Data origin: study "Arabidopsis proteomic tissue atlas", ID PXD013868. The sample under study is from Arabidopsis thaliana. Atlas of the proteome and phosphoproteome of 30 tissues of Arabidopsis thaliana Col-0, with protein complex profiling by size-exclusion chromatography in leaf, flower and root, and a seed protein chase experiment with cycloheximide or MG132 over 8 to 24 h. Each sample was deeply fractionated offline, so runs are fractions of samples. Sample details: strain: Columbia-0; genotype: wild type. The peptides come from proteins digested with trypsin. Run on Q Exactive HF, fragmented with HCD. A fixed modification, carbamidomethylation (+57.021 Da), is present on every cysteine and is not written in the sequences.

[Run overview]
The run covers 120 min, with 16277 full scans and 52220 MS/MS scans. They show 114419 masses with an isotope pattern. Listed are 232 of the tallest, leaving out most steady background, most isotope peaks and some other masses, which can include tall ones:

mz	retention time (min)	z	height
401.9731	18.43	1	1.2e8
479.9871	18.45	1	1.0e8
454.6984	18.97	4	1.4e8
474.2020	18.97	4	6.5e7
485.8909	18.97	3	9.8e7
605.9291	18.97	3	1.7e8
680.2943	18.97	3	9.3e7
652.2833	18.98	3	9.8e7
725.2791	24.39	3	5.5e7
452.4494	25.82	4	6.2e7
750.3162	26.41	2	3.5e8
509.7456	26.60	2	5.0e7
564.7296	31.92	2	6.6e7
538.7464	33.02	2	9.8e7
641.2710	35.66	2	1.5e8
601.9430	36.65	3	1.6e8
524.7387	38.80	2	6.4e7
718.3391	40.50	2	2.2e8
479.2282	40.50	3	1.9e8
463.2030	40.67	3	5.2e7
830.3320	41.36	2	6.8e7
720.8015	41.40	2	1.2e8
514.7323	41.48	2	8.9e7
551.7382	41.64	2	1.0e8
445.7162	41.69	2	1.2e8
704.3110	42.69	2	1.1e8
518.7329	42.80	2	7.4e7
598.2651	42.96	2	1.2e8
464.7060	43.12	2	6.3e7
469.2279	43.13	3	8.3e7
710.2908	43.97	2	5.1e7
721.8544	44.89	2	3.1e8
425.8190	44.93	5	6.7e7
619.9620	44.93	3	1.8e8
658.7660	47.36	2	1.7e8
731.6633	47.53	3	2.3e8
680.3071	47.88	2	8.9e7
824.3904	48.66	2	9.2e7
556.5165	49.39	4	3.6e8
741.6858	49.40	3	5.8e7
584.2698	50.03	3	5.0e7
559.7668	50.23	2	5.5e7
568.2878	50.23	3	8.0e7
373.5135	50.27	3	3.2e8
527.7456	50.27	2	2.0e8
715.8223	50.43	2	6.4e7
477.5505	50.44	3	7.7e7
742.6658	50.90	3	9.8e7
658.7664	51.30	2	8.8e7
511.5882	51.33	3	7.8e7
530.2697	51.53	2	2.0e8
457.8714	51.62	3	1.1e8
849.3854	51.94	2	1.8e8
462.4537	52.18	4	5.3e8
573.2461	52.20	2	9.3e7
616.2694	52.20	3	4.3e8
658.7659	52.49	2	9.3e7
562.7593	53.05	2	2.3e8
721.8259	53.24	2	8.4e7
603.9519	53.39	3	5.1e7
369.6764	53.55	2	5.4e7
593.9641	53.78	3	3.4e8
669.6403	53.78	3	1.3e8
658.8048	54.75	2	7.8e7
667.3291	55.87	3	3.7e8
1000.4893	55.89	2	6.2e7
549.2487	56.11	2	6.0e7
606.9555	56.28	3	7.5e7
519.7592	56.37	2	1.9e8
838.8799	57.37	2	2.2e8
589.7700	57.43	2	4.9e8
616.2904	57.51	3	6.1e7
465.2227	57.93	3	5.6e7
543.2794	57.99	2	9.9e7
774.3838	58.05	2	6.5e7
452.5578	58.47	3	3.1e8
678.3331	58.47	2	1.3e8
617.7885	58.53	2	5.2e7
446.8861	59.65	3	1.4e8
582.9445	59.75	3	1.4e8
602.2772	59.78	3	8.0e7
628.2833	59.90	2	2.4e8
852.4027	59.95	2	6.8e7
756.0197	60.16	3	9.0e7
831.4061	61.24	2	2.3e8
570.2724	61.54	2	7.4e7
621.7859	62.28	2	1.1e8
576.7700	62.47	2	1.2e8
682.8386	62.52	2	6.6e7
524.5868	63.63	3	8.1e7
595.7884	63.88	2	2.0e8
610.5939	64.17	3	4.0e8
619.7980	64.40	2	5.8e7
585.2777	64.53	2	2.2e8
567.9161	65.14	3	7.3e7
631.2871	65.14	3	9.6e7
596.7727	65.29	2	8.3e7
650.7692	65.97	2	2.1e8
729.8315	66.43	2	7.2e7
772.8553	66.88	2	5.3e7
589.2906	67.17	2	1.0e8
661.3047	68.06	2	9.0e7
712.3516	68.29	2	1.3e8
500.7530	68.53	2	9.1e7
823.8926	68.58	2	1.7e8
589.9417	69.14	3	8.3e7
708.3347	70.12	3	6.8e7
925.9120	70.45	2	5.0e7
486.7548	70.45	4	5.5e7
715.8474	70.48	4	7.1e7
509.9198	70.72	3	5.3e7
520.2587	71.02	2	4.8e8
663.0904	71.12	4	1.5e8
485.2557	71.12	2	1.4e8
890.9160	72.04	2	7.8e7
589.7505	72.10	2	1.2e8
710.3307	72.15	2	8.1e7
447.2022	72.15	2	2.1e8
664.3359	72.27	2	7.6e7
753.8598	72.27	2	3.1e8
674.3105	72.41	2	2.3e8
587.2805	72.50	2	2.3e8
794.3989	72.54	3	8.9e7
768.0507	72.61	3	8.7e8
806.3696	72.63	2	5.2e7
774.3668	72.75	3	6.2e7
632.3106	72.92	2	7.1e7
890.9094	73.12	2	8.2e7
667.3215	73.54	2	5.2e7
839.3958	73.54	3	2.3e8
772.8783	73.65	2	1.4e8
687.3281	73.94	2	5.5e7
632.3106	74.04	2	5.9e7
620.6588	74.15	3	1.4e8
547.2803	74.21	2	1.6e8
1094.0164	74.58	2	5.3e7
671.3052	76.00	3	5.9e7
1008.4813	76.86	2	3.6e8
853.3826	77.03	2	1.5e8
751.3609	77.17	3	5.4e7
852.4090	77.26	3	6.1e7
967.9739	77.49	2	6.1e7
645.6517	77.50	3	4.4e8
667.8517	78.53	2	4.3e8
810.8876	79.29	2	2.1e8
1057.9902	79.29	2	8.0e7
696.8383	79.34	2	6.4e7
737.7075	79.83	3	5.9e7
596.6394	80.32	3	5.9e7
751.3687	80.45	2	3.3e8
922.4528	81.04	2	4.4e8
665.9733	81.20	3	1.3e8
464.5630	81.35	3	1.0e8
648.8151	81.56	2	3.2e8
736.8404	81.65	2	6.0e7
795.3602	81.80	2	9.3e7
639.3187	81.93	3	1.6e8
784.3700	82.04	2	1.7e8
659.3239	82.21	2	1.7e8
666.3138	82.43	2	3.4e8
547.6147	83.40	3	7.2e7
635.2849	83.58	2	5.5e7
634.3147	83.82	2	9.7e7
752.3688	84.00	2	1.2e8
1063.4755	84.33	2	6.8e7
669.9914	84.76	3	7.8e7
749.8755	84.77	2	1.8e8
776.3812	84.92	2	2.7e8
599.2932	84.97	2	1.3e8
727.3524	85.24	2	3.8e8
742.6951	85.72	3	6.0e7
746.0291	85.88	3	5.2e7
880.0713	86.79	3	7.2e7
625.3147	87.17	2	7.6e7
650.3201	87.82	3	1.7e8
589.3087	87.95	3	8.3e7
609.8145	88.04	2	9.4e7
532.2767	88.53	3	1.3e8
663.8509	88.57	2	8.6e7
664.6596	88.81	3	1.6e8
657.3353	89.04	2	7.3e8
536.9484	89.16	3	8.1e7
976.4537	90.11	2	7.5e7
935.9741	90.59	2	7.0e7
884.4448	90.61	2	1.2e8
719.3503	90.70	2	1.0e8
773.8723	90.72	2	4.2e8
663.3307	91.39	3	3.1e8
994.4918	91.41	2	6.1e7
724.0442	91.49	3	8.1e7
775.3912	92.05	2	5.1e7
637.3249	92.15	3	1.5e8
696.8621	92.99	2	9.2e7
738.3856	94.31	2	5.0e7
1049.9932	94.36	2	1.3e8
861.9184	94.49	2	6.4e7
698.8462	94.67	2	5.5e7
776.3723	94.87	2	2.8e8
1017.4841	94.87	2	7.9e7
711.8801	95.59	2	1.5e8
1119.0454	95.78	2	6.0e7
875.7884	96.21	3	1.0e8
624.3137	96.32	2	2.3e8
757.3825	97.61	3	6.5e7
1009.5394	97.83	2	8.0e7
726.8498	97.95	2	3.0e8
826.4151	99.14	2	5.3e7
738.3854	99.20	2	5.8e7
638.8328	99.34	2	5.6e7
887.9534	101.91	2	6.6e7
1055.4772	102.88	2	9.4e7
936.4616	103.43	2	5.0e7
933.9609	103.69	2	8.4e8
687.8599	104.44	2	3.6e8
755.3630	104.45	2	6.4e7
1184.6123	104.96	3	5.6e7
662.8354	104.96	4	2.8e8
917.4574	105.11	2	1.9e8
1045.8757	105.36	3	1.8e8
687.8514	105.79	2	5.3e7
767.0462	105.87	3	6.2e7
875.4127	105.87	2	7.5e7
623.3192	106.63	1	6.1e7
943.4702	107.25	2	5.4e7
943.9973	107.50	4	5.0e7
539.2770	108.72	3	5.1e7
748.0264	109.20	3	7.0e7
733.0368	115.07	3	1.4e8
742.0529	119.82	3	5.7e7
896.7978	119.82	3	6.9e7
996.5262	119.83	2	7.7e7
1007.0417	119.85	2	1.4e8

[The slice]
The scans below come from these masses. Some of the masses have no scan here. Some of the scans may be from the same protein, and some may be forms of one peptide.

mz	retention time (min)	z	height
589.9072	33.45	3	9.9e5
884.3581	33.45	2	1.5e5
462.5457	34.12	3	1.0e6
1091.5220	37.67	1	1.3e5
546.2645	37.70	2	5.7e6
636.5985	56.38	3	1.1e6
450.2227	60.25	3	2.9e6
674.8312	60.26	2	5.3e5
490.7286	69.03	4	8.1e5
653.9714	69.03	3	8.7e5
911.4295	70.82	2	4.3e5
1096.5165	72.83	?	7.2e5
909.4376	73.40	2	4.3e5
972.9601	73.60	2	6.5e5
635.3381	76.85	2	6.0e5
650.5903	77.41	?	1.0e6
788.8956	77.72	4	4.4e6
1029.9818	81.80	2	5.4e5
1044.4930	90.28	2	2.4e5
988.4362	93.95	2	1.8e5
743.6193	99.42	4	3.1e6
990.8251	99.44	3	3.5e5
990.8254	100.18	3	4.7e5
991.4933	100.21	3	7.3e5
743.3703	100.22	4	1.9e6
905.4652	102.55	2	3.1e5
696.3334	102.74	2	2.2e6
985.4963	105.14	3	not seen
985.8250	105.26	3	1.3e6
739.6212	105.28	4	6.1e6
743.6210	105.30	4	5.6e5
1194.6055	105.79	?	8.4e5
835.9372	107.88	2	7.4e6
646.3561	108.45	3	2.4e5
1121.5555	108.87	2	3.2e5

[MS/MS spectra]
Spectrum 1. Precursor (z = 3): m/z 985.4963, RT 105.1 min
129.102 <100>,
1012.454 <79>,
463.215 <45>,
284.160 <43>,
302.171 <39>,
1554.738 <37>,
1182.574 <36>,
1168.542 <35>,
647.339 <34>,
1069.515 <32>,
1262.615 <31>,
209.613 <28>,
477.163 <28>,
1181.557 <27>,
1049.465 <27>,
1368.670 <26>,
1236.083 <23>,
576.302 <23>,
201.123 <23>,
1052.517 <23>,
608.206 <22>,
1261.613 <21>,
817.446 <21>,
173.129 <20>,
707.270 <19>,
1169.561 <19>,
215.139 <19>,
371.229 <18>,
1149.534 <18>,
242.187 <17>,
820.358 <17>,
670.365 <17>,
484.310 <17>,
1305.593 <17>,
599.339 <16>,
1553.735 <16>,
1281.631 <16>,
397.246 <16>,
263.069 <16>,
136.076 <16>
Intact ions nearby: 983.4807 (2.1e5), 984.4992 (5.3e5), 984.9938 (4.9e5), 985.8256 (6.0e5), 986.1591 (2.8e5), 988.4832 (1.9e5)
Annotated peaks:
y8+: 1012.454
y10+: 1168.542
y18++: 1069.515
y21++: 1236.083
b7+: 817.446
y20-H2O++: 1169.561
b3+: 371.229
b2+: 242.187
b6+: 670.365
b4+: 484.310
y11+: 1305.593
b5+: 599.339
immonium Y: 136.076
Proposed peptides:
1. KIEIDAFPTLMLYNHGVPMEYYGPR (90%)

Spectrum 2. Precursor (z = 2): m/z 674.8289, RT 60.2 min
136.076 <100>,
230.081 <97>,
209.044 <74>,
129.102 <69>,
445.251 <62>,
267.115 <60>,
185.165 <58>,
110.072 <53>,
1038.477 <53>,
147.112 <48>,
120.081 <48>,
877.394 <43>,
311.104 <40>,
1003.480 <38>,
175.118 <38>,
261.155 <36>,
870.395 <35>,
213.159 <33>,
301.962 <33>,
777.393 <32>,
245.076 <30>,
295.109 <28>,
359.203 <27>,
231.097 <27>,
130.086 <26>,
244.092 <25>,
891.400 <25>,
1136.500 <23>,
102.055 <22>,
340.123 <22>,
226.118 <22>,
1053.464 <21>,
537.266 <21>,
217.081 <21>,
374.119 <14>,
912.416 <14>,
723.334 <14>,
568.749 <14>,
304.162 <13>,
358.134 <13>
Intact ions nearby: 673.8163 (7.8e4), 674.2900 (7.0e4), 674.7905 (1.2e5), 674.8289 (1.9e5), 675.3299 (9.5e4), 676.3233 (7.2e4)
Annotated peaks:
y1-H2O+: 129.102
a2+: 185.165
immonium H: 110.072
y1+: 147.112
immonium F: 120.081
y2+: 261.155
y7+: 870.395
b2+: 213.159
y1-NH3+: 130.086
y9+: 1136.500
immonium E: 102.055
y4+: 537.266
y6+: 723.334
y9++: 568.749
Proposed peptides:
1. LVEHFADEFNK (99%)

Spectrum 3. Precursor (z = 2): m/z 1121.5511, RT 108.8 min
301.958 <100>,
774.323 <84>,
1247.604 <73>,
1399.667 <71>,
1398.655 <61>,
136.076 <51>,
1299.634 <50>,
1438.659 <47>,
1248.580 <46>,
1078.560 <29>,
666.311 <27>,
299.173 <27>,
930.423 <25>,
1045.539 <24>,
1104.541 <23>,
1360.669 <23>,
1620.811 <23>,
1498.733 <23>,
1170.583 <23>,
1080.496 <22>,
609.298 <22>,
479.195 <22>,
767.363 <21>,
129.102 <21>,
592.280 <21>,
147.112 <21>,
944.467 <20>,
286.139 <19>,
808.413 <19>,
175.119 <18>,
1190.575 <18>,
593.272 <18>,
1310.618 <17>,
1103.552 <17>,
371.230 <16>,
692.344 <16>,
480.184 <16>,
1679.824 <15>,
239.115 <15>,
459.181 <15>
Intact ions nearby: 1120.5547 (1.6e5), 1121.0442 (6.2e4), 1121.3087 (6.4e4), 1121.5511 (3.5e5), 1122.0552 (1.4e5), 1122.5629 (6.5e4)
Annotated peaks:
immonium Y: 136.076
y14+: 1438.659
y6+: 666.311
b3+: 299.173
b10-H2O+: 1045.539
y10+: 1080.496
y5+: 609.298
y15-H2O++: 767.363
y1-H2O+: 129.102
y1+: 147.112
b9-H2O+: 944.467
y16+: 1679.824
Proposed peptides:
1. LGQYTQLGTTVDDAIGEAFDK (90%)

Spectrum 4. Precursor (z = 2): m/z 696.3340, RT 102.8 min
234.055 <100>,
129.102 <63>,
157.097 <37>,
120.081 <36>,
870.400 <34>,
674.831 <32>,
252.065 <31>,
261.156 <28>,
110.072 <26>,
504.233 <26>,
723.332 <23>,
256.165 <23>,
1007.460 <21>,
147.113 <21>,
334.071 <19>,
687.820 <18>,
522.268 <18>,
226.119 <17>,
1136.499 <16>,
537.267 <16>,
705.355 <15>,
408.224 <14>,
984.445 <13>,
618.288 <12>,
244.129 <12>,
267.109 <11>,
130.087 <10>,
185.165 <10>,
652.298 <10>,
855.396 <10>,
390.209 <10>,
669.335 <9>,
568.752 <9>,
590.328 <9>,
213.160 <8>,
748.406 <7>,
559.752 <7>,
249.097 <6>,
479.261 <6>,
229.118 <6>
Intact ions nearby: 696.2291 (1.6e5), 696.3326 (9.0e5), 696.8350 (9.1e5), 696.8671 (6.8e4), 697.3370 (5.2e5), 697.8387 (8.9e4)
Relative to scan 2, this peptide measures about 43.01 Da heavier. The peaks in common include that scan's y1+, y2+, y4+, y6+, y7+, y9+ and y9++. Moved by the same mass: scan 2's b2+ to 256.165.
Annotated peaks:
a1+: 129.102
b1+: 157.097
immonium F: 120.081
y7+: 870.400
y2+: 261.156
immonium H: 110.072
y8++: 504.233
y6+: 723.332
b2+: 256.165
y8+: 1007.460
y1+: 147.113
p-NH3++: 687.820
b4+: 522.268
y9+: 1136.499
y4+: 537.267
y3+: 408.224
b8+: 984.445
y10++: 618.288
y2-NH3+: 244.129
internal EH: 267.109
y1-NH3+: 130.087
y5+: 652.298
b7+: 855.396
b5+: 669.335
y9++: 568.752
y9-H2O++: 559.752
internal EH-H2O: 249.097
internal VE: 229.118
Proposed peptides:
1. [Carbamyl]-LVEHFADEFNK (90%)

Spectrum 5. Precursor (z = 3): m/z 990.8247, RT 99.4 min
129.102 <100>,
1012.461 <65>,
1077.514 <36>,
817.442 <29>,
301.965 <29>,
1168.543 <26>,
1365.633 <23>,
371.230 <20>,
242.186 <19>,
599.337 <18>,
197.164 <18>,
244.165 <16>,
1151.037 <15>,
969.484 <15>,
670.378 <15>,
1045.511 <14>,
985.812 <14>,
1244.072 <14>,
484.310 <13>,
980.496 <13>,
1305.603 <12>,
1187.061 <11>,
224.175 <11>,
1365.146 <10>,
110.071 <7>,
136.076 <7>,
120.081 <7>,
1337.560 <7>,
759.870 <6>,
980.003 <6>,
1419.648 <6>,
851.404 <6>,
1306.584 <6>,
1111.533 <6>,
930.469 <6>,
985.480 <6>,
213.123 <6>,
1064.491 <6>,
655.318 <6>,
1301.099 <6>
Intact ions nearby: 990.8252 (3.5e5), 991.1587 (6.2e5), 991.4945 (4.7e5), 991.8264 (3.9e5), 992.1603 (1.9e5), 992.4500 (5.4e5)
Compared with scan 1, this peptide measures about 15.99 Da heavier. The peaks in common include that scan's b3+, b4+, b5+, b6+, b7+, y8+, y10+ and y11+. Moved by the same mass, divided by the ion's charge: that scan's y18++ to 1077.514, y21++ to 1244.072.
Annotated peaks:
y8+: 1012.461
y18++: 1077.514
b7+: 817.442
y10+: 1168.543
b3+: 371.230
b2+: 242.186
b5+: 599.337
y19++: 1151.037
p-CH4SO+++: 969.484
b6+: 670.378
y18-CH4SO++: 1045.511
y21++: 1244.072
b4+: 484.310
y11+: 1305.603
b2-H2O+: 224.175
y23++: 1365.146
immonium H: 110.071
immonium Y: 136.076
immonium F: 120.081
b17++: 980.003
y12+: 1419.648
y9+: 1111.533
b16++: 930.469
y5+: 655.318
Proposed peptides:
1. KIEIDAFPTLM[Oxidation]LYNHGVPMEYYGPR (99%)

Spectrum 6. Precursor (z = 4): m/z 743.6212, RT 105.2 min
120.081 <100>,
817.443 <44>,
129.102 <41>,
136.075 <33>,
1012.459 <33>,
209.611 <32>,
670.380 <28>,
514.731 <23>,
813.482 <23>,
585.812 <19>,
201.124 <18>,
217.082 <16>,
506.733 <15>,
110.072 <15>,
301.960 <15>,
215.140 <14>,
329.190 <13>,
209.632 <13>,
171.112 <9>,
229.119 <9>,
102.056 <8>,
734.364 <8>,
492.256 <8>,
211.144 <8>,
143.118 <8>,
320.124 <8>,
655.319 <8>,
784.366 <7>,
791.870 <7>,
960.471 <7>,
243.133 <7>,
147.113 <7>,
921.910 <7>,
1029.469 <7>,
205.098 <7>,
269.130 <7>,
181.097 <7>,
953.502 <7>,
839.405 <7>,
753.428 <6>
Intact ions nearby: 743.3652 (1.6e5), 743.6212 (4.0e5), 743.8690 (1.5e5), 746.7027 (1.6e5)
Annotated peaks:
immonium F: 120.081
b7+: 817.443
immonium Y: 136.075
y8+: 1012.459
b6+: 670.380
internal ID-CO: 201.124
y8++: 506.733
immonium H: 110.072
internal TL: 215.140
y3+: 329.190
internal ID: 229.119
immonium E: 102.056
y4+: 492.256
y5+: 655.319
y6+: 784.366
y13++: 791.870
internal IE: 243.133
y15++: 921.910
y14-H2O++: 839.405
Proposed peptides:
1. KIEIDAFPTLM[Oxidation]LYNHGVPMEYYGPR as its M+1 isotope (90%)

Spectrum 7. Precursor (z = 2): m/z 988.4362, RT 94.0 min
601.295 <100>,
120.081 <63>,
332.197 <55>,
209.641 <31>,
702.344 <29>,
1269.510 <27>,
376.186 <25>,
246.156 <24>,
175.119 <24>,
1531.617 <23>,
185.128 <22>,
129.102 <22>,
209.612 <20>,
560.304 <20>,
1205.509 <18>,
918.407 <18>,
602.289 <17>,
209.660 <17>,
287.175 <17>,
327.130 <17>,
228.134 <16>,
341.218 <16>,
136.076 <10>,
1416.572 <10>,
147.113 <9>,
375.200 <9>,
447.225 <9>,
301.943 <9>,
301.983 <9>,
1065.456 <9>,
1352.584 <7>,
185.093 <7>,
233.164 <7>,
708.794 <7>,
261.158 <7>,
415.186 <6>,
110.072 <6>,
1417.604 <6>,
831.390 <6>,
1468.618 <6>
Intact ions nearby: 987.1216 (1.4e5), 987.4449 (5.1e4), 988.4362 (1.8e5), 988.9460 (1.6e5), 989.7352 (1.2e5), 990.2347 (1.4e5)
Annotated peaks:
y5+: 601.295
immonium F: 120.081
b3+: 332.197
y6+: 702.344
y11+: 1269.510
internal FLD: 376.186
y2+: 246.156
y1+: 175.119
y13+: 1531.617
b2+: 185.128
b5+: 560.304
y11-CH4SO+: 1205.509
y8+: 918.407
y12+: 1416.572
y3+: 375.200
internal AFLD: 447.225
y9+: 1065.456
y12-CH4SO+: 1352.584
internal FL-CO: 233.164
y12++: 708.794
internal FL: 261.158
y7+: 831.390
Proposed peptides:
1. LAFLDFGM[Oxidation]M[Oxidation]SETPEEAR (90%)

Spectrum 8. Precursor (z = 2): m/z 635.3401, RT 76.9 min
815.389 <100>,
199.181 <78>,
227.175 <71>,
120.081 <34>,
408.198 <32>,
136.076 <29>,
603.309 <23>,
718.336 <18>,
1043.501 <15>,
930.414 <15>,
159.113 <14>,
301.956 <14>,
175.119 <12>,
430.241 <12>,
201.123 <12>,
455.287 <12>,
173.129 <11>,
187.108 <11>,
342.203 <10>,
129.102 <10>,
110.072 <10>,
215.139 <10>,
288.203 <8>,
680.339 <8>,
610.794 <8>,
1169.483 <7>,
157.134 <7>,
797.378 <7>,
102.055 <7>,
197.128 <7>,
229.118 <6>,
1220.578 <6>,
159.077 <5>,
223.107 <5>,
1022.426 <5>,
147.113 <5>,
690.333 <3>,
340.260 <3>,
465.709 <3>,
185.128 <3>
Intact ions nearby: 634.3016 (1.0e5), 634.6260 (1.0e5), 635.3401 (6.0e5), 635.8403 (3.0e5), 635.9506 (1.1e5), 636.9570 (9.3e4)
Annotated peaks:
y7+: 815.389
a2+: 199.181
b2+: 227.175
y7++: 408.198
y5+: 603.309
y6+: 718.336
y9+: 1043.501
y8+: 930.414
y1+: 175.119
internal LD-CO: 201.123
b4+: 455.287
internal LLD: 342.203
y2+: 288.203
y7-H2O+: 797.378
immonium E: 102.055
internal LD: 229.118
b3+: 340.260
y8++: 465.709
Proposed peptides:
1. LLLDPN[Deamidated]GEELR (99%)

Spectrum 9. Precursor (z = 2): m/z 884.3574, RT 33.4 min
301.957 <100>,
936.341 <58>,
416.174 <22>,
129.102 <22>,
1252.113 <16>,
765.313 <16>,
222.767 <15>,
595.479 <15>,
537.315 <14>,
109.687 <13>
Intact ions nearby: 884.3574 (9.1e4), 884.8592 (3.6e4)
Annotated peaks:
y8+: 936.341
b4+: 416.174
Proposed peptides:
1. DKGDSSEIGDNDMNDR (60%)

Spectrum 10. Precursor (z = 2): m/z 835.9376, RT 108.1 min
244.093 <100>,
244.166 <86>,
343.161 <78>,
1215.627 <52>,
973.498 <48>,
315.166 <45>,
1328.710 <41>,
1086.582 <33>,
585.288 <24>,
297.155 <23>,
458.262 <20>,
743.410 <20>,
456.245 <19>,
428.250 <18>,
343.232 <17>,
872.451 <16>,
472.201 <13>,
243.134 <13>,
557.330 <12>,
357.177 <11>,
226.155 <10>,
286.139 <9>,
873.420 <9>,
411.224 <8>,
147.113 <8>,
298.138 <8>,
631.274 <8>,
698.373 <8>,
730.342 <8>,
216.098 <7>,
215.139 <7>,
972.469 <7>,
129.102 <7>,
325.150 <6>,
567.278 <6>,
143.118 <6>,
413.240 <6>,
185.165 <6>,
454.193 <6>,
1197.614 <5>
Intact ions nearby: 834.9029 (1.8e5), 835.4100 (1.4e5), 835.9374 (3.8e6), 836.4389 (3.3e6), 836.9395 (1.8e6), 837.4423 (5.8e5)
Annotated peaks:
b3+: 244.093
y2+: 244.166
b4+: 343.161
y10+: 1215.627
y8+: 973.498
a4+: 315.166
y11+: 1328.710
y9+: 1086.582
b6+: 585.288
y4+: 458.262
y6+: 743.410
b5+: 456.245
a5+: 428.250
y3+: 343.232
y7+: 872.451
internal IE: 243.134
y5+: 557.330
y2-H2O+: 226.155
internal DAV: 286.139
internal VDVP: 411.224
y1+: 147.113
b7+: 698.373
a3+: 216.098
internal IT: 215.139
y1-H2O+: 129.102
b4-H2O+: 325.150
b6-H2O+: 567.278
internal AVIE: 413.240
y10-H2O+: 1197.614
Proposed peptides:
1. GDAVIEITEWVDVPK (99%)

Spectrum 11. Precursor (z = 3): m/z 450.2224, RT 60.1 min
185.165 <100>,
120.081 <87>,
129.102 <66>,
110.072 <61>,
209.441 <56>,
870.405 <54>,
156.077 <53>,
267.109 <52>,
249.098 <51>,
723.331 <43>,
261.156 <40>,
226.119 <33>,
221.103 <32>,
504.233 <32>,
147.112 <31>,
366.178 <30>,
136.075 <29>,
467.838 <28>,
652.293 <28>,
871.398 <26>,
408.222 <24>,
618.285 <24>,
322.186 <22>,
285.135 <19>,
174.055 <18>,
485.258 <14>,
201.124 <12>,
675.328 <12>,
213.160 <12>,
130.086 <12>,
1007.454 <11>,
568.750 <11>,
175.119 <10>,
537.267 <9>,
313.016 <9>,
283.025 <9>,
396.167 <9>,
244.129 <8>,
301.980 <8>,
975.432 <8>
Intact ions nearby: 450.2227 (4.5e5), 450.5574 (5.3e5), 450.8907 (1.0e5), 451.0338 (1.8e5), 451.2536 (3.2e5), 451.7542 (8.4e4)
The same neutral mass as scan 2, in a different charge state and at about the same time. Shared peaks include scan 2's b2+, y1+, y2+, y4+, y6+, y7+ and y9++.
Annotated peaks:
a2+: 185.165
immonium F: 120.081
y1-H2O+: 129.102
immonium H: 110.072
y7+: 870.405
internal EH: 267.109
internal EH-H2O: 249.098
y6+: 723.331
y2+: 261.156
y8++: 504.233
y1+: 147.112
internal VEH: 366.178
y5+: 652.293
y3+: 408.222
y10++: 618.285
internal HF: 285.135
b2+: 213.160
y1-NH3+: 130.086
y8+: 1007.454
y9++: 568.750
y4+: 537.267
y2-NH3+: 244.129
Proposed peptides:
1. LVEHFADEFNK (99%)

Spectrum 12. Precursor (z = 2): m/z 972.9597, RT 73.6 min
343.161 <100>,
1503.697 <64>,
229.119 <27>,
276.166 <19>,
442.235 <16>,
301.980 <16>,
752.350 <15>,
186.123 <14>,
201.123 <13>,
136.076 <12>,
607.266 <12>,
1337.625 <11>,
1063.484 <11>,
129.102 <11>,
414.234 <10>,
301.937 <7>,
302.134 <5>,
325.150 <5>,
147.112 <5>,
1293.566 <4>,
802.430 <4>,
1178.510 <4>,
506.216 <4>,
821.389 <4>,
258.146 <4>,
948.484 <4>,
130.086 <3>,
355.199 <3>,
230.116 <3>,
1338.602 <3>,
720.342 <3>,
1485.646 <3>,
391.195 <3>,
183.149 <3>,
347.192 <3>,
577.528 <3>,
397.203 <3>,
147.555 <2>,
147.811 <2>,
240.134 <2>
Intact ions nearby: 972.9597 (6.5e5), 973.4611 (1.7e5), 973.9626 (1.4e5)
Annotated peaks:
b3+: 343.161
y13+: 1503.697
b2+: 229.119
y2+: 276.166
b4+: 442.235
y13++: 752.350
a2+: 201.123
y5+: 607.266
y9+: 1063.484
a4+: 414.234
b3-H2O+: 325.150
y11+: 1293.566
y10+: 1178.510
y4+: 506.216
y7+: 821.389
y6+: 720.342
y3+: 391.195
Proposed peptides:
1. DLNVPLDDNQTITDDTR (99%)

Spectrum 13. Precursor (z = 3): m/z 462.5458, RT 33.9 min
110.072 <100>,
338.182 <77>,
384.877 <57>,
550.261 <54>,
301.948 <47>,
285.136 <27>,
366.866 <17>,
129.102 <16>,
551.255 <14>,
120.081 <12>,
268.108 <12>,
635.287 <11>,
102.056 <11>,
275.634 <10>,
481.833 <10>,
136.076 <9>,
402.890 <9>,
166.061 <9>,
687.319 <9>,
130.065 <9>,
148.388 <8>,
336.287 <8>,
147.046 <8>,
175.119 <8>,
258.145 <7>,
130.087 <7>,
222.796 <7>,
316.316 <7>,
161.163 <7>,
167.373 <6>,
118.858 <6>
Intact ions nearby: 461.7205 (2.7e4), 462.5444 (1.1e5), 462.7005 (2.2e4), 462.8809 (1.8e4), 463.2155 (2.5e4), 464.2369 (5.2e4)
Annotated peaks:
immonium H: 110.072
y2+: 338.182
y4+: 550.261
b2+: 285.136
y9++: 551.255
immonium F: 120.081
immonium E: 102.056
y4++: 275.634
immonium Y: 136.076
y5+: 687.319
y1+: 175.119
Proposed peptides:
1. FHEEGVHPDYR (99%)

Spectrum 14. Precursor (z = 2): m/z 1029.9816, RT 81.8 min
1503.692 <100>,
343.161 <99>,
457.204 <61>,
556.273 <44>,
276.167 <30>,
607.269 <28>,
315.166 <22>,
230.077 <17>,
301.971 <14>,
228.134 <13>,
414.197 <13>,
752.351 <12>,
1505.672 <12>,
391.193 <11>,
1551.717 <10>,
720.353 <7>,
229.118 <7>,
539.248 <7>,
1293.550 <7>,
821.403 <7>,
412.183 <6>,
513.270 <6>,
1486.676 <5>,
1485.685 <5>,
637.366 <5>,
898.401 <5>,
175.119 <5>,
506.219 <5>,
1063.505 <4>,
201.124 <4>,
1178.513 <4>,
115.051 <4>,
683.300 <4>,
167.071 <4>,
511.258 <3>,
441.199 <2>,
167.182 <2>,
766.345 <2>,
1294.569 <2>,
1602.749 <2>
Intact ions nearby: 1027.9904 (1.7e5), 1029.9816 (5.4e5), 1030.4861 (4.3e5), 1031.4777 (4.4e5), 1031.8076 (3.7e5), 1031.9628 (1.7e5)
Against scan 12, this peptide measures about 114.04 Da heavier. Shared peaks include scan 12's y4+, y5+, y6+, y7+, y9+, y11+, y13+ and y13++. Shifted by that mass: scan 12's b2+ to 343.161 (b3+ here), b3+ to 457.204 (b4+ here), b4+ to 556.273 (b5+ here).
Annotated peaks:
y13+: 1503.692
b3+: 343.161
b4+: 457.204
b5+: 556.273
y2+: 276.167
y5+: 607.269
a3+: 315.166
b2+: 230.077
internal LN: 228.134
y13++: 752.351
y3+: 391.193
y6+: 720.353
internal DL: 229.118
b5-NH3+: 539.248
y11+: 1293.550
y7+: 821.403
y13-NH3+: 1486.676
y13-H2O+: 1485.685
y1+: 175.119
y4+: 506.219
y9+: 1063.505
internal DL-CO: 201.124
b1+: 115.051
internal PLDDNQ: 683.300
internal PLDD: 441.199
y14+: 1602.749
Proposed peptides:
1. [Carbamyl]-ADLNVPLDDNQTITDDTR (90%)

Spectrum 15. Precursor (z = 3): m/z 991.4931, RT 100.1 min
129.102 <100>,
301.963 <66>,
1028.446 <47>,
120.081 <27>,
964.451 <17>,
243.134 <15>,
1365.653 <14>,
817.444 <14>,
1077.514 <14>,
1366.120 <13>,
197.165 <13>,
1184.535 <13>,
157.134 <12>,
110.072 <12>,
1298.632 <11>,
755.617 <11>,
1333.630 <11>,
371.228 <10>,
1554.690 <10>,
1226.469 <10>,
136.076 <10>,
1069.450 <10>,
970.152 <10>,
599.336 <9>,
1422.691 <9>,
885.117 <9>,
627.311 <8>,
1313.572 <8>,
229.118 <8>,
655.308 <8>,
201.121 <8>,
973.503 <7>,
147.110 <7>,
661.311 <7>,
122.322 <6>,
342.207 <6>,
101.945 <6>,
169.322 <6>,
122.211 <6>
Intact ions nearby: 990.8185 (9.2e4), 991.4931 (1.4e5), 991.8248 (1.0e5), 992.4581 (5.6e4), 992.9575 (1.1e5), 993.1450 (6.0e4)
Annotated peaks:
y8+: 1028.446
immonium F: 120.081
y8-CH4SO+: 964.451
b7+: 817.444
y18++: 1077.514
y10+: 1184.535
immonium H: 110.072
b3+: 371.228
immonium Y: 136.076
b5+: 599.336
y5+: 655.308
y11++: 661.311
Proposed peptides:
1. KIEIDAFPTLMLYNHGVPM[Oxidation]EYYGPR as its M+2 isotope (90%)

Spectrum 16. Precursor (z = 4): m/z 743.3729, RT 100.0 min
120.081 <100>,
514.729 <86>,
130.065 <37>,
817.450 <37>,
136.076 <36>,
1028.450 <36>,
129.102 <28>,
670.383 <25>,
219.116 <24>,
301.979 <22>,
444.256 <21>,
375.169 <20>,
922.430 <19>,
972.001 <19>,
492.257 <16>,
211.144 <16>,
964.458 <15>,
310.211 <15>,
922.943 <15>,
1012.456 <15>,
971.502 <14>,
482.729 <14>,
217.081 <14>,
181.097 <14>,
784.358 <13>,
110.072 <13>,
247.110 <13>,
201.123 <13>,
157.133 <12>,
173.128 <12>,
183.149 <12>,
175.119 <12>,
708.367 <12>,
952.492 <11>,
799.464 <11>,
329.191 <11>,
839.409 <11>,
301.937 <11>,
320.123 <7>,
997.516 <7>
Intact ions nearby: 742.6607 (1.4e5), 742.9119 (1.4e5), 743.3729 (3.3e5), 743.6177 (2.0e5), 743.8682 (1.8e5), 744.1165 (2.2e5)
Annotated peaks:
immonium F: 120.081
y8++: 514.729
b7+: 817.450
immonium Y: 136.076
y8+: 1028.450
b6+: 670.383
b17++: 972.001
y4+: 492.257
y8-CH4SO+: 964.458
y8-CH4SO++: 482.729
y6+: 784.358
immonium H: 110.072
y1+: 175.119
y3+: 329.191
b9-H2O+: 997.516
Proposed peptides:
1. KIEIDAFPTLMLYNHGVPM[Oxidation]EYYGPR (90%)

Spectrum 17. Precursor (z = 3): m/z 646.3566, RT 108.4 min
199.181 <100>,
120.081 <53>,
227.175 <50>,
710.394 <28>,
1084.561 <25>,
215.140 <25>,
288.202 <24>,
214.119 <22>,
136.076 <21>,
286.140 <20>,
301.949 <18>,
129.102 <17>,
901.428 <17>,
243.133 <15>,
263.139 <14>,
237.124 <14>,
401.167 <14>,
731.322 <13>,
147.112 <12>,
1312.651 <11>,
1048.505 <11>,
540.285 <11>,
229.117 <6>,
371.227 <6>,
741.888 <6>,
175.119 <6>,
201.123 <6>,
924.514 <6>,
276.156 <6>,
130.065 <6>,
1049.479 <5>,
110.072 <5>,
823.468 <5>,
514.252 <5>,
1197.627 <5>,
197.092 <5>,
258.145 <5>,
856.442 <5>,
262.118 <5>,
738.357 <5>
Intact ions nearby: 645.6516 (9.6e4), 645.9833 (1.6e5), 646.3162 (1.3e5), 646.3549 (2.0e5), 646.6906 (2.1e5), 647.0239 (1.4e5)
Annotated peaks:
a2+: 199.181
b2+: 227.175
y6+: 710.394
y9+: 1084.561
internal TL: 215.140
y2+: 288.202
internal IDG: 286.140
internal DGID: 401.167
y11+: 1312.651
y4+: 540.285
internal ID: 229.117
y13++: 741.888
y1+: 175.119
internal ID-CO: 201.123
y8+: 924.514
immonium H: 110.072
y7+: 823.468
y10+: 1197.627
Proposed peptides:
1. IIIDGIDICTLGLHDLR (99%)

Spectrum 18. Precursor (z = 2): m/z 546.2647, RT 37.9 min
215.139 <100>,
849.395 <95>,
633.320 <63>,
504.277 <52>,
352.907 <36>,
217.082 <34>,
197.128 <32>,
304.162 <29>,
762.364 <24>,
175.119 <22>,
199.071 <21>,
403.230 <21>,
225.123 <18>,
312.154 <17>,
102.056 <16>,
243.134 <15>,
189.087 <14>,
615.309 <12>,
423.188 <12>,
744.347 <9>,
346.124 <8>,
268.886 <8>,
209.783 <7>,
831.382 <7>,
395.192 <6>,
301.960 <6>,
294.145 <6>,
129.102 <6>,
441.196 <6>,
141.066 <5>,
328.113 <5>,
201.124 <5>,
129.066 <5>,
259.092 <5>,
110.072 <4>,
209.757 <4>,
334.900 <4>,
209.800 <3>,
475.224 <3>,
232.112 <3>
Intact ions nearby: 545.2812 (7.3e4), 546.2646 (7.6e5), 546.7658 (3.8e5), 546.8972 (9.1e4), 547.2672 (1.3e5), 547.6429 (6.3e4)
Annotated peaks:
a2+: 215.139
y7+: 849.395
y5+: 633.320
y4+: 504.277
internal SE: 217.082
y2+: 304.162
y6+: 762.364
y1+: 175.119
internal SE-H2O: 199.071
y3+: 403.230
b2-H2O+: 225.123
b3-H2O+: 312.154
a1+: 102.056
b2+: 243.134
internal SE-CO: 189.087
y5-H2O+: 615.309
y6-H2O+: 744.347
internal SEE: 346.124
y7-H2O+: 831.382
b4-H2O+: 441.196
internal SEE-H2O: 328.113
internal LS: 201.124
internal EE: 259.092
Proposed peptides:
1. ELSEETVER (99%)

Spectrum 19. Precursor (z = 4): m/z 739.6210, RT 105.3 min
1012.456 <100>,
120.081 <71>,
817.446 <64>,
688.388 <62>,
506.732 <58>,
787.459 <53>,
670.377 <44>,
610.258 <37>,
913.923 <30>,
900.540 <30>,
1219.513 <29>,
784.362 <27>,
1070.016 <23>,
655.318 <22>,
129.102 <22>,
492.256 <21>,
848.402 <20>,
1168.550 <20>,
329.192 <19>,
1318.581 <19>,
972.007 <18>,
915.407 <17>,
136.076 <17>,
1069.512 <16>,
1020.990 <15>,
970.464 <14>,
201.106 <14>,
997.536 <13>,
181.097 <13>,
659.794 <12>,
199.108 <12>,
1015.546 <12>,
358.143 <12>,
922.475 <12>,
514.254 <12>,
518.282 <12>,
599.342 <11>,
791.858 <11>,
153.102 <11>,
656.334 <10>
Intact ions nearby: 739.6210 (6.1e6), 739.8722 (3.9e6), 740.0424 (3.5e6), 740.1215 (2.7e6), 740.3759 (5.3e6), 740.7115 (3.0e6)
Annotated peaks:
y8+: 1012.456
immonium F: 120.081
b7+: 817.446
y8++: 506.732
b6+: 670.377
y15++: 913.923
y6+: 784.362
y18++ isotope: 1070.016
y5+: 655.318
y4+: 492.256
y14++: 848.402
y10+: 1168.550
y3+: 329.192
b17++: 972.007
y7+: 915.407
immonium Y: 136.076
y18++: 1069.512
y17++: 1020.990
y16++: 970.464
b9-H2O+: 997.536
internal PT-H2O: 181.097
internal PT: 199.108
b9+: 1015.546
internal PME: 358.143
b16++: 922.475
b5+: 599.342
y13++: 791.858
Proposed peptides:
1. KIEIDAFPTLMLYNHGVPMEYYGPR as its M+1 isotope (99%)

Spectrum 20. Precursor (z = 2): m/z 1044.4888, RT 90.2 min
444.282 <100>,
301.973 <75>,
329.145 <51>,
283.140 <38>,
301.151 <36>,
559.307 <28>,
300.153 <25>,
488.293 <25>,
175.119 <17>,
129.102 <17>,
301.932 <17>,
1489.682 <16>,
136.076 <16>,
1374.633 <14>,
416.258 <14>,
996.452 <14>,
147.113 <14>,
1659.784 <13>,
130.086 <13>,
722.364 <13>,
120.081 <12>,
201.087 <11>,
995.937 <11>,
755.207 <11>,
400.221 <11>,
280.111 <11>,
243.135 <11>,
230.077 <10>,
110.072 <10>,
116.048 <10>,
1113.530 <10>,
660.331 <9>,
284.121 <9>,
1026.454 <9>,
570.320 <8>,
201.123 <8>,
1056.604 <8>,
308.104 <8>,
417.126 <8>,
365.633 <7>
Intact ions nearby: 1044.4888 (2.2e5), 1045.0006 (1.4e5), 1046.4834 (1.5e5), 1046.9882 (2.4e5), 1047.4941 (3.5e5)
Annotated peaks:
y4+: 444.282
b4+: 329.145
a4+: 301.151
y5+: 559.307
y1-H2O+: 129.102
y12+: 1489.682
immonium Y: 136.076
y11+: 1374.633
y1+: 147.113
y14+: 1659.784
y1-NH3+: 130.086
y6+: 722.364
immonium F: 120.081
b3+: 230.077
y9+: 1113.530
internal SL: 201.123
Proposed peptides:
1. GDGVVGLDNFNNYYDPSLK as its M+1 isotope (99%)

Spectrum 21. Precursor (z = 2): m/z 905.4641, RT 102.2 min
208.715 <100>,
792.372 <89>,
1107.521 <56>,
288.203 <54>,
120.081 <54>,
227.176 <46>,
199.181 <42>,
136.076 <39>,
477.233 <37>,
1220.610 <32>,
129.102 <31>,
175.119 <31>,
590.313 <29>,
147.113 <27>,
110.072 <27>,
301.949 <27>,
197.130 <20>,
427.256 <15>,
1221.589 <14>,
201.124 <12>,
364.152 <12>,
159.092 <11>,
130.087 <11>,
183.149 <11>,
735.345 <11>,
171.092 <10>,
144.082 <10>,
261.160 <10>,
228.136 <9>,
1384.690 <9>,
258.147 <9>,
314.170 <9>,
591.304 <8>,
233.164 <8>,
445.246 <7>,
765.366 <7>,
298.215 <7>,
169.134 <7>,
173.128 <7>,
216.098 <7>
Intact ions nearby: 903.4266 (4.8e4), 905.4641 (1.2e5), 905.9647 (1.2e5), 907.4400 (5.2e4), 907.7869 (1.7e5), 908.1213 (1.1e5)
Annotated peaks:
y8+: 792.372
y10+: 1107.521
y2+: 288.203
b2+: 227.176
a2+: 199.181
immonium Y: 136.076
internal IAEY: 477.233
y11+: 1220.610
y1+: 175.119
b5+: 590.313
b4+: 427.256
internal AEY: 364.152
immonium W: 159.092
y7+: 735.345
internal IGG: 228.136
internal IAE: 314.170
b3+: 298.215
Proposed peptides:
1. IIAEYIW[Oxidation]IGGSGMDIR (55%)
2. IIAEYIWIGGSGM[Oxidation]DIR (45%)
The doubt is over which residue is modified.

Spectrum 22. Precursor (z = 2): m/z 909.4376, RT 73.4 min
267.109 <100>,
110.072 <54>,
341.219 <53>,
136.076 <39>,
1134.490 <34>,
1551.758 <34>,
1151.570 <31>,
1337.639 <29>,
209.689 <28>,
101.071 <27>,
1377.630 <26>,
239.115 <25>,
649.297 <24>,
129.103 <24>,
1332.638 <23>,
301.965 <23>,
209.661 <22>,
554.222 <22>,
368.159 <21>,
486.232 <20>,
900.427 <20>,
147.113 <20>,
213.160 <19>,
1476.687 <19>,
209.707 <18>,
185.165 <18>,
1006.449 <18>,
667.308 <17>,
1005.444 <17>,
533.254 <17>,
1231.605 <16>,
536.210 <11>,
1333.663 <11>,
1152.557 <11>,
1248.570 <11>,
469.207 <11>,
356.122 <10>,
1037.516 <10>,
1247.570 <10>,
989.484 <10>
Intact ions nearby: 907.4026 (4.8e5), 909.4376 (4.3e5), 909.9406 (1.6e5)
Annotated peaks:
b2+: 267.109
immonium H: 110.072
y14+: 1551.758
y10+: 1151.570
a2+: 239.115
b6-H2O+: 649.297
b5+: 554.222
b3+: 368.159
p-H2O++: 900.427
b6+: 667.308
b5-H2O+: 536.210
y9+: 1037.516
Proposed peptides:
1. HETADINTFSWGVANR (90%)

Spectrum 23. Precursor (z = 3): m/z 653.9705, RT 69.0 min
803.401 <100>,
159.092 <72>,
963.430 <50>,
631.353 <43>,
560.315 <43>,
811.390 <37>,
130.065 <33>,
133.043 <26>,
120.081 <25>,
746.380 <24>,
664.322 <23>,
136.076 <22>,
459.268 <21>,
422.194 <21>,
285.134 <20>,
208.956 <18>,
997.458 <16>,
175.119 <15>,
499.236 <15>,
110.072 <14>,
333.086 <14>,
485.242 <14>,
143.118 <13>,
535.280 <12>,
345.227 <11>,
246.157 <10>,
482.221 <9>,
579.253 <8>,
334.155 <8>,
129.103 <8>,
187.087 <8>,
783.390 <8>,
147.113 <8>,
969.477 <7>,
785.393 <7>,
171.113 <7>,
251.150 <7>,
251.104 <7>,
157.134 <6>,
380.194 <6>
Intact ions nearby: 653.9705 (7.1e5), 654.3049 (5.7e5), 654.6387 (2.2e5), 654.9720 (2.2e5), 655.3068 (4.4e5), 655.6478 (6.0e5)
Annotated peaks:
y8+: 803.401
immonium W: 159.092
y9+: 963.430
y6+: 631.353
y5+: 560.315
b6+: 811.390
immonium C(cam): 133.043
immonium F: 120.081
y7+: 746.380
b5+: 664.322
y4+: 459.268
b3+: 422.194
b2+: 285.134
y1+: 175.119
b7++: 499.236
immonium H: 110.072
internal CGD: 333.086
internal VA-CO: 143.118
b4+: 535.280
y3+: 345.227
y2+: 246.157
y9++: 482.221
b8++: 579.253
internal FW: 334.155
a6+: 783.390
y8-H2O+: 785.393
internal VA: 171.113
internal HI: 251.150
internal HIE: 380.194
Proposed peptides:
1. FHHIEFWCGDATNVAR (99%)

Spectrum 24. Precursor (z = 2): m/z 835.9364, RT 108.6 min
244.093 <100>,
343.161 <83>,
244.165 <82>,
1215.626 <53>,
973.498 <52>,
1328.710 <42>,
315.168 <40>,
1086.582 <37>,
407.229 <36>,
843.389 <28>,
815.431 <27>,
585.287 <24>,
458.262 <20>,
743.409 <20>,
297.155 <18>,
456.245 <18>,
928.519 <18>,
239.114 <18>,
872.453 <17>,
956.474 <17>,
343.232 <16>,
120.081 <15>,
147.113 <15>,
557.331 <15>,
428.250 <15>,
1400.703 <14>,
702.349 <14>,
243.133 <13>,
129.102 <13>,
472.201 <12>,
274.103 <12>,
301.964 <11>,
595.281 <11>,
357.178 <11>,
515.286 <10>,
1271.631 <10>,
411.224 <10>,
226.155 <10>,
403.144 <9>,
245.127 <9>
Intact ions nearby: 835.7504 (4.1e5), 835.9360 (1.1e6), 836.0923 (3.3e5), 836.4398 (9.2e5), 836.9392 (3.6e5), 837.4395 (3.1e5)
The same precursor as scan 10. The peaks in common include that scan's y4+, y5+, y6+, y7+, y8+, y9+, y10+ and y11+.
Annotated peaks:
b3+: 244.093
b4+: 343.161
y2+: 244.165
y10+: 1215.626
y8+: 973.498
y11+: 1328.710
a4+: 315.168
y9+: 1086.582
b6+: 585.287
y4+: 458.262
y6+: 743.409
b5+: 456.245
y7+: 872.453
y8-NH3+: 956.474
y3+: 343.232
y1+: 147.113
y5+: 557.331
a5+: 428.250
internal IE: 243.133
y1-H2O+: 129.102
internal VDVP: 411.224
y2-H2O+: 226.155
Proposed peptides:
1. GDAVIEITEWVDVPK (99%)

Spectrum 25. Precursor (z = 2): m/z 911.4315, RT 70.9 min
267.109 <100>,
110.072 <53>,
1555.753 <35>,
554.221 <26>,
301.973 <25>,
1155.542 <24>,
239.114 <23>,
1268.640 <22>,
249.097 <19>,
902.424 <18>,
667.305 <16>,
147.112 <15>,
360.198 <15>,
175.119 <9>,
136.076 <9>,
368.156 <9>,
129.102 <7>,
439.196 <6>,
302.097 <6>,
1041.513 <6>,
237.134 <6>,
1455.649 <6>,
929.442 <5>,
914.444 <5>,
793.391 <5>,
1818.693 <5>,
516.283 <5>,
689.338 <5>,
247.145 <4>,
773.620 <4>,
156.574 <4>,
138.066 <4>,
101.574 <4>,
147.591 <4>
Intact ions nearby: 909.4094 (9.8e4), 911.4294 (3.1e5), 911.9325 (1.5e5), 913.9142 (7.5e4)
Against scan 22, this peptide measures about 3.99 Da heavier. Recurring here: that scan's b2+, b3+, b5+ and b6+. Shifted by that mass: scan 22's y9+ to 1041.513, y14+ to 1555.753.
Annotated peaks:
b2+: 267.109
immonium H: 110.072
y14+: 1555.753
b5+: 554.221
a2+: 239.114
y11+: 1268.640
b2-H2O+: 249.097
p-H2O++: 902.424
b6+: 667.305
y3+: 360.198
y1+: 175.119
b3+: 368.156
b4+: 439.196
y9+: 1041.513
y7+: 793.391
y6-NH3+: 689.338
Proposed peptides:
1. HETADINTFSW[Trp->Kynurenin]GVANR (90%)

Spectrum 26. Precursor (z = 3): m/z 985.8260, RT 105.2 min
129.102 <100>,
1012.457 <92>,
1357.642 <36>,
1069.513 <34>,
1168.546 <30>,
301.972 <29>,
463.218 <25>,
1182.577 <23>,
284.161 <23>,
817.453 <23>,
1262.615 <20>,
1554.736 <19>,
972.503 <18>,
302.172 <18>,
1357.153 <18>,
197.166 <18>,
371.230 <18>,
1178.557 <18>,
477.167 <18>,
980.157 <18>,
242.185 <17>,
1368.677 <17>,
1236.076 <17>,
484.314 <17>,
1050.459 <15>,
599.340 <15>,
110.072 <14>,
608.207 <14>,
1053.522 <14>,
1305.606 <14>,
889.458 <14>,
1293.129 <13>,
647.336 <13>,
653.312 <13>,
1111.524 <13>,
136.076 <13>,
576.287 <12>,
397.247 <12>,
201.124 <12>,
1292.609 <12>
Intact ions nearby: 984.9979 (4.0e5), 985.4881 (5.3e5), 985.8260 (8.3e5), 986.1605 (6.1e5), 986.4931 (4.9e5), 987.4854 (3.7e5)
Annotated peaks:
y8+: 1012.457
y18++: 1069.513
y10+: 1168.546
b7+: 817.453
y23++: 1357.153
b3+: 371.230
y20++: 1178.557
b2+: 242.185
y21++: 1236.076
b4+: 484.314
b5+: 599.340
immonium H: 110.072
y11+: 1305.606
y11++: 653.312
y9+: 1111.524
immonium Y: 136.076
y22++: 1292.609
Proposed peptides:
1. KIEIDAFPTLMLYNHGVPMEYYGPR as its M+1 isotope (90%)

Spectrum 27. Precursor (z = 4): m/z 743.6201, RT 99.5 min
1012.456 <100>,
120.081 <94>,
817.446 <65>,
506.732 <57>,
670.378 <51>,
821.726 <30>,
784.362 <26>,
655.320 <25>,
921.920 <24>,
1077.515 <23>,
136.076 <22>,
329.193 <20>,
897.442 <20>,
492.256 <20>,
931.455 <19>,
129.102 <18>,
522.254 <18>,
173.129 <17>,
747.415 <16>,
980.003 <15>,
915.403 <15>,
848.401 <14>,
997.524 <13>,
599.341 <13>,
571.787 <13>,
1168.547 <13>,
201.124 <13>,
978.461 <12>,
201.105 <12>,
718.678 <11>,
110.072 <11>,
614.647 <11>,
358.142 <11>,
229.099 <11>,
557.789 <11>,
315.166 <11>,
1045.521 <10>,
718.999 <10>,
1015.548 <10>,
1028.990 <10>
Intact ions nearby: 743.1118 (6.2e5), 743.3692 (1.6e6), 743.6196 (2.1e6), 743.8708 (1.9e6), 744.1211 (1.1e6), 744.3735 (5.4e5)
Annotated peaks:
y8+: 1012.456
immonium F: 120.081
b7+: 817.446
y8++: 506.732
b6+: 670.378
y6+: 784.362
y5+: 655.320
y15++: 921.920
y18++: 1077.515
immonium Y: 136.076
y3+: 329.193
y4+: 492.256
b17++: 980.003
y7+: 915.403
y14++: 848.401
b5+: 599.341
y10+: 1168.547
y16++: 978.461
internal PM-CO: 201.105
y18+++: 718.678
immonium H: 110.072
internal PME: 358.142
internal PM: 229.099
b9+: 1015.548
y17++: 1028.990
Proposed peptides:
1. KIEIDAFPTLM[Oxidation]LYNHGVPMEYYGPR as its M+1 isotope (99%)

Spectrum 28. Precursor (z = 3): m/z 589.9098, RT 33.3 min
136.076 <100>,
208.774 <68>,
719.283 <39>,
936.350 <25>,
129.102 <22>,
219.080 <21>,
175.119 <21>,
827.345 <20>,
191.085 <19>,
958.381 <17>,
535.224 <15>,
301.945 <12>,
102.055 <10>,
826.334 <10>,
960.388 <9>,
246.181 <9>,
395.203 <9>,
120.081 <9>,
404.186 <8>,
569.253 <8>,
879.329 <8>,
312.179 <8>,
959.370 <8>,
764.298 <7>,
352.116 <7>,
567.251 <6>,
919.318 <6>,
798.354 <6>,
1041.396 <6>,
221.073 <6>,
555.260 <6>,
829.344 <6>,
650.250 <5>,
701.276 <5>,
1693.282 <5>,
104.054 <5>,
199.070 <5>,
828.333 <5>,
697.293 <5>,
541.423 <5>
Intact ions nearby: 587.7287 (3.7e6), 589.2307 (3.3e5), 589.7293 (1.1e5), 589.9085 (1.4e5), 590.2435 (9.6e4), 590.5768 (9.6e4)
Annotated peaks:
b7+: 719.283
y8+: 936.350
y1+: 175.119
y4+: 535.224
immonium E: 102.055
y3+: 404.186
y7+: 879.329
y6+: 764.298
y8-NH3+: 919.318
y5+: 650.250
b7-H2O+: 701.276
immonium M: 104.054
Proposed peptides:
1. DKGDSSEIGDNDMNDR (99%)

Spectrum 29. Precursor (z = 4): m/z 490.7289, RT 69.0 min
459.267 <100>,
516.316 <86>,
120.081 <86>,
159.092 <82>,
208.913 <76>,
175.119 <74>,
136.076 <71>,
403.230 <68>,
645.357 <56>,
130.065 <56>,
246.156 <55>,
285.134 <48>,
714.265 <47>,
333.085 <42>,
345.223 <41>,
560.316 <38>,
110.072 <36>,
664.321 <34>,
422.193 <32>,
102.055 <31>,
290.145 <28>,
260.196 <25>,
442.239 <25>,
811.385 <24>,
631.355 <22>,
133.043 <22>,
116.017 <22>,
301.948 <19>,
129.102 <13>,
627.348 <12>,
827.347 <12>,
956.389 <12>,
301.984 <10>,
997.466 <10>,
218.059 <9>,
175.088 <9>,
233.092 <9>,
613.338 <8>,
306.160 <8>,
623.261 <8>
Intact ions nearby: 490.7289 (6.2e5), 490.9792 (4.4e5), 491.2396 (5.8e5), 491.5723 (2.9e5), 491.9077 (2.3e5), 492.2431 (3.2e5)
Same neutral mass as scan 23, in a different charge state and at about the same time. Shared peaks include scan 23's b5+, b6+, y1+, y2+, y3+, y4+, y5+ and y6+.
Annotated peaks:
y4+: 459.267
immonium F: 120.081
immonium W: 159.092
y1+: 175.119
y2+: 246.156
b2+: 285.134
internal CGD: 333.085
y3+: 345.223
y5+: 560.316
immonium H: 110.072
b5+: 664.321
b3+: 422.193
immonium E: 102.055
y4-NH3+: 442.239
b6+: 811.385
y6+: 631.355
immonium C(cam): 133.043
b7+: 997.466
internal CG: 218.059
y6-H2O+: 613.338
Proposed peptides:
1. FHHIEFWCGDATNVAR (99%)

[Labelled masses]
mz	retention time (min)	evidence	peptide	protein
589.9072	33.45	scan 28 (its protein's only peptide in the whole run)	DKGDSSEIGDNDMNDR	MYOB7 (rests on one peptide)
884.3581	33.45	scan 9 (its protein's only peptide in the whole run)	DKGDSSEIGDNDMNDR (uncertain)	MYOB7, if the peptide is right (rests on one peptide)
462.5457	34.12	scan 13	FHEEGVHPDYR	SEC23D
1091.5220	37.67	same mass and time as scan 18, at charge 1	ELSEETVER	ABCC14
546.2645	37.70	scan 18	ELSEETVER	ABCC14
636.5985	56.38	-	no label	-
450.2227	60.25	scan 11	LVEHFADEFNK	HSP70-17
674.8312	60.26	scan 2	LVEHFADEFNK	HSP70-17
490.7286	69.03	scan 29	FHHIEFWCGDATNVAR	HPD
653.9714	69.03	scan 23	FHHIEFWCGDATNVAR	HPD
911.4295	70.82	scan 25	HETADINTFSW[Trp->Kynurenin]GVANR	GLN1-3
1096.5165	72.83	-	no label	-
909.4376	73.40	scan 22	HETADINTFSWGVANR	GLN1-3
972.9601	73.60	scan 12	DLNVPLDDNQTITDDTR	PGK1
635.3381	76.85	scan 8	LLLDPN[Deamidated]GEELR	ABC1K3
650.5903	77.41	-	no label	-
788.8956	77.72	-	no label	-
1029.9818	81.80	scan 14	[Carbamyl]-ADLNVPLDDNQTITDDTR	PGK1
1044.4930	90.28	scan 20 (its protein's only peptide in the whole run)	GDGVVGLDNFNNYYDPSLK as its M+1 isotope	GAE1 (rests on one peptide)
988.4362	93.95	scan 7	LAFLDFGM[Oxidation]M[Oxidation]SETPEEAR	ABC1K3
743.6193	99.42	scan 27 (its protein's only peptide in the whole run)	KIEIDAFPTLM[Oxidation]LYNHGVPMEYYGPR as its M+1 isotope	PDIL5-2 (rests on one peptide)
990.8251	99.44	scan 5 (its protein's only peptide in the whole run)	KIEIDAFPTLM[Oxidation]LYNHGVPMEYYGPR	PDIL5-2 (rests on one peptide)
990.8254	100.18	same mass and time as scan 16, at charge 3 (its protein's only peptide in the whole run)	KIEIDAFPTLMLYNHGVPM[Oxidation]EYYGPR	PDIL5-2 (rests on one peptide)
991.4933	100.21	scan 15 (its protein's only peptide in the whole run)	KIEIDAFPTLMLYNHGVPM[Oxidation]EYYGPR as its M+2 isotope	PDIL5-2 (rests on one peptide)
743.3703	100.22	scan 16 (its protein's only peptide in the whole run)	KIEIDAFPTLMLYNHGVPM[Oxidation]EYYGPR	PDIL5-2 (rests on one peptide)
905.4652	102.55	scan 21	IIAEYIW[Oxidation]IGGSGMDIR (site uncertain)	GLN1-3 (or a close relative)
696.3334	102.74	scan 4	[Carbamyl]-LVEHFADEFNK	HSP70-17
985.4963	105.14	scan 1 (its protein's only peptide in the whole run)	KIEIDAFPTLMLYNHGVPMEYYGPR	PDIL5-2 (rests on one peptide)
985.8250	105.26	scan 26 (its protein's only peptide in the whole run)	KIEIDAFPTLMLYNHGVPMEYYGPR as its M+1 isotope	PDIL5-2 (rests on one peptide)
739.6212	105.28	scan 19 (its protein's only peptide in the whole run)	KIEIDAFPTLMLYNHGVPMEYYGPR as its M+1 isotope	PDIL5-2 (rests on one peptide)
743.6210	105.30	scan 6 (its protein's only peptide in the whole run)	KIEIDAFPTLM[Oxidation]LYNHGVPMEYYGPR as its M+1 isotope	PDIL5-2 (rests on one peptide)
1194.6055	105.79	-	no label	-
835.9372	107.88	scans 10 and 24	GDAVIEITEWVDVPK	HSP70-17
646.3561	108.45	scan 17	IIIDGIDICTLGLHDLR	ABCC14
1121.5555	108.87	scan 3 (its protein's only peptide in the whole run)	LGQYTQLGTTVDDAIGEAFDK	GCP1 (rests on one peptide)

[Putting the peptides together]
- Scans 2, 4, 10, 11 and 24: 2 peptides of Heat shock 70 kDa protein 17 (HSP70-17, F4JMJ1). These scans cover residues 273-283 and 542-556 of its 867 residues.
- Scans 7 and 8: 2 peptides of Protein ACTIVITY OF BC1 COMPLEX KINASE 3, chloroplastic (ABC1K3, Q9MA15). These scans cover residues 393-409 and 576-586 of its 711 residues.
- Scans 12 and 14: 2 peptides of Phosphoglycerate kinase 1, chloroplastic (PGK1, Q9LD57). These scans cover residues 99-116 of its 481 residues.
- Scans 17 and 18: 2 peptides of ABC transporter C family member 14 (ABCC14, Q9LZJ5). These scans cover residues 621-629 and 1355-1371 of its 1539 residues.
- Scans 21, 22 and 25: 2 peptides of Glutamine synthetase cytosolic isozyme 1-3 (GLN1-3, Q9LVI8). These scans cover residues 19-34 and 296-311 of its 354 residues. 1 of the peptides could also come from a close relative.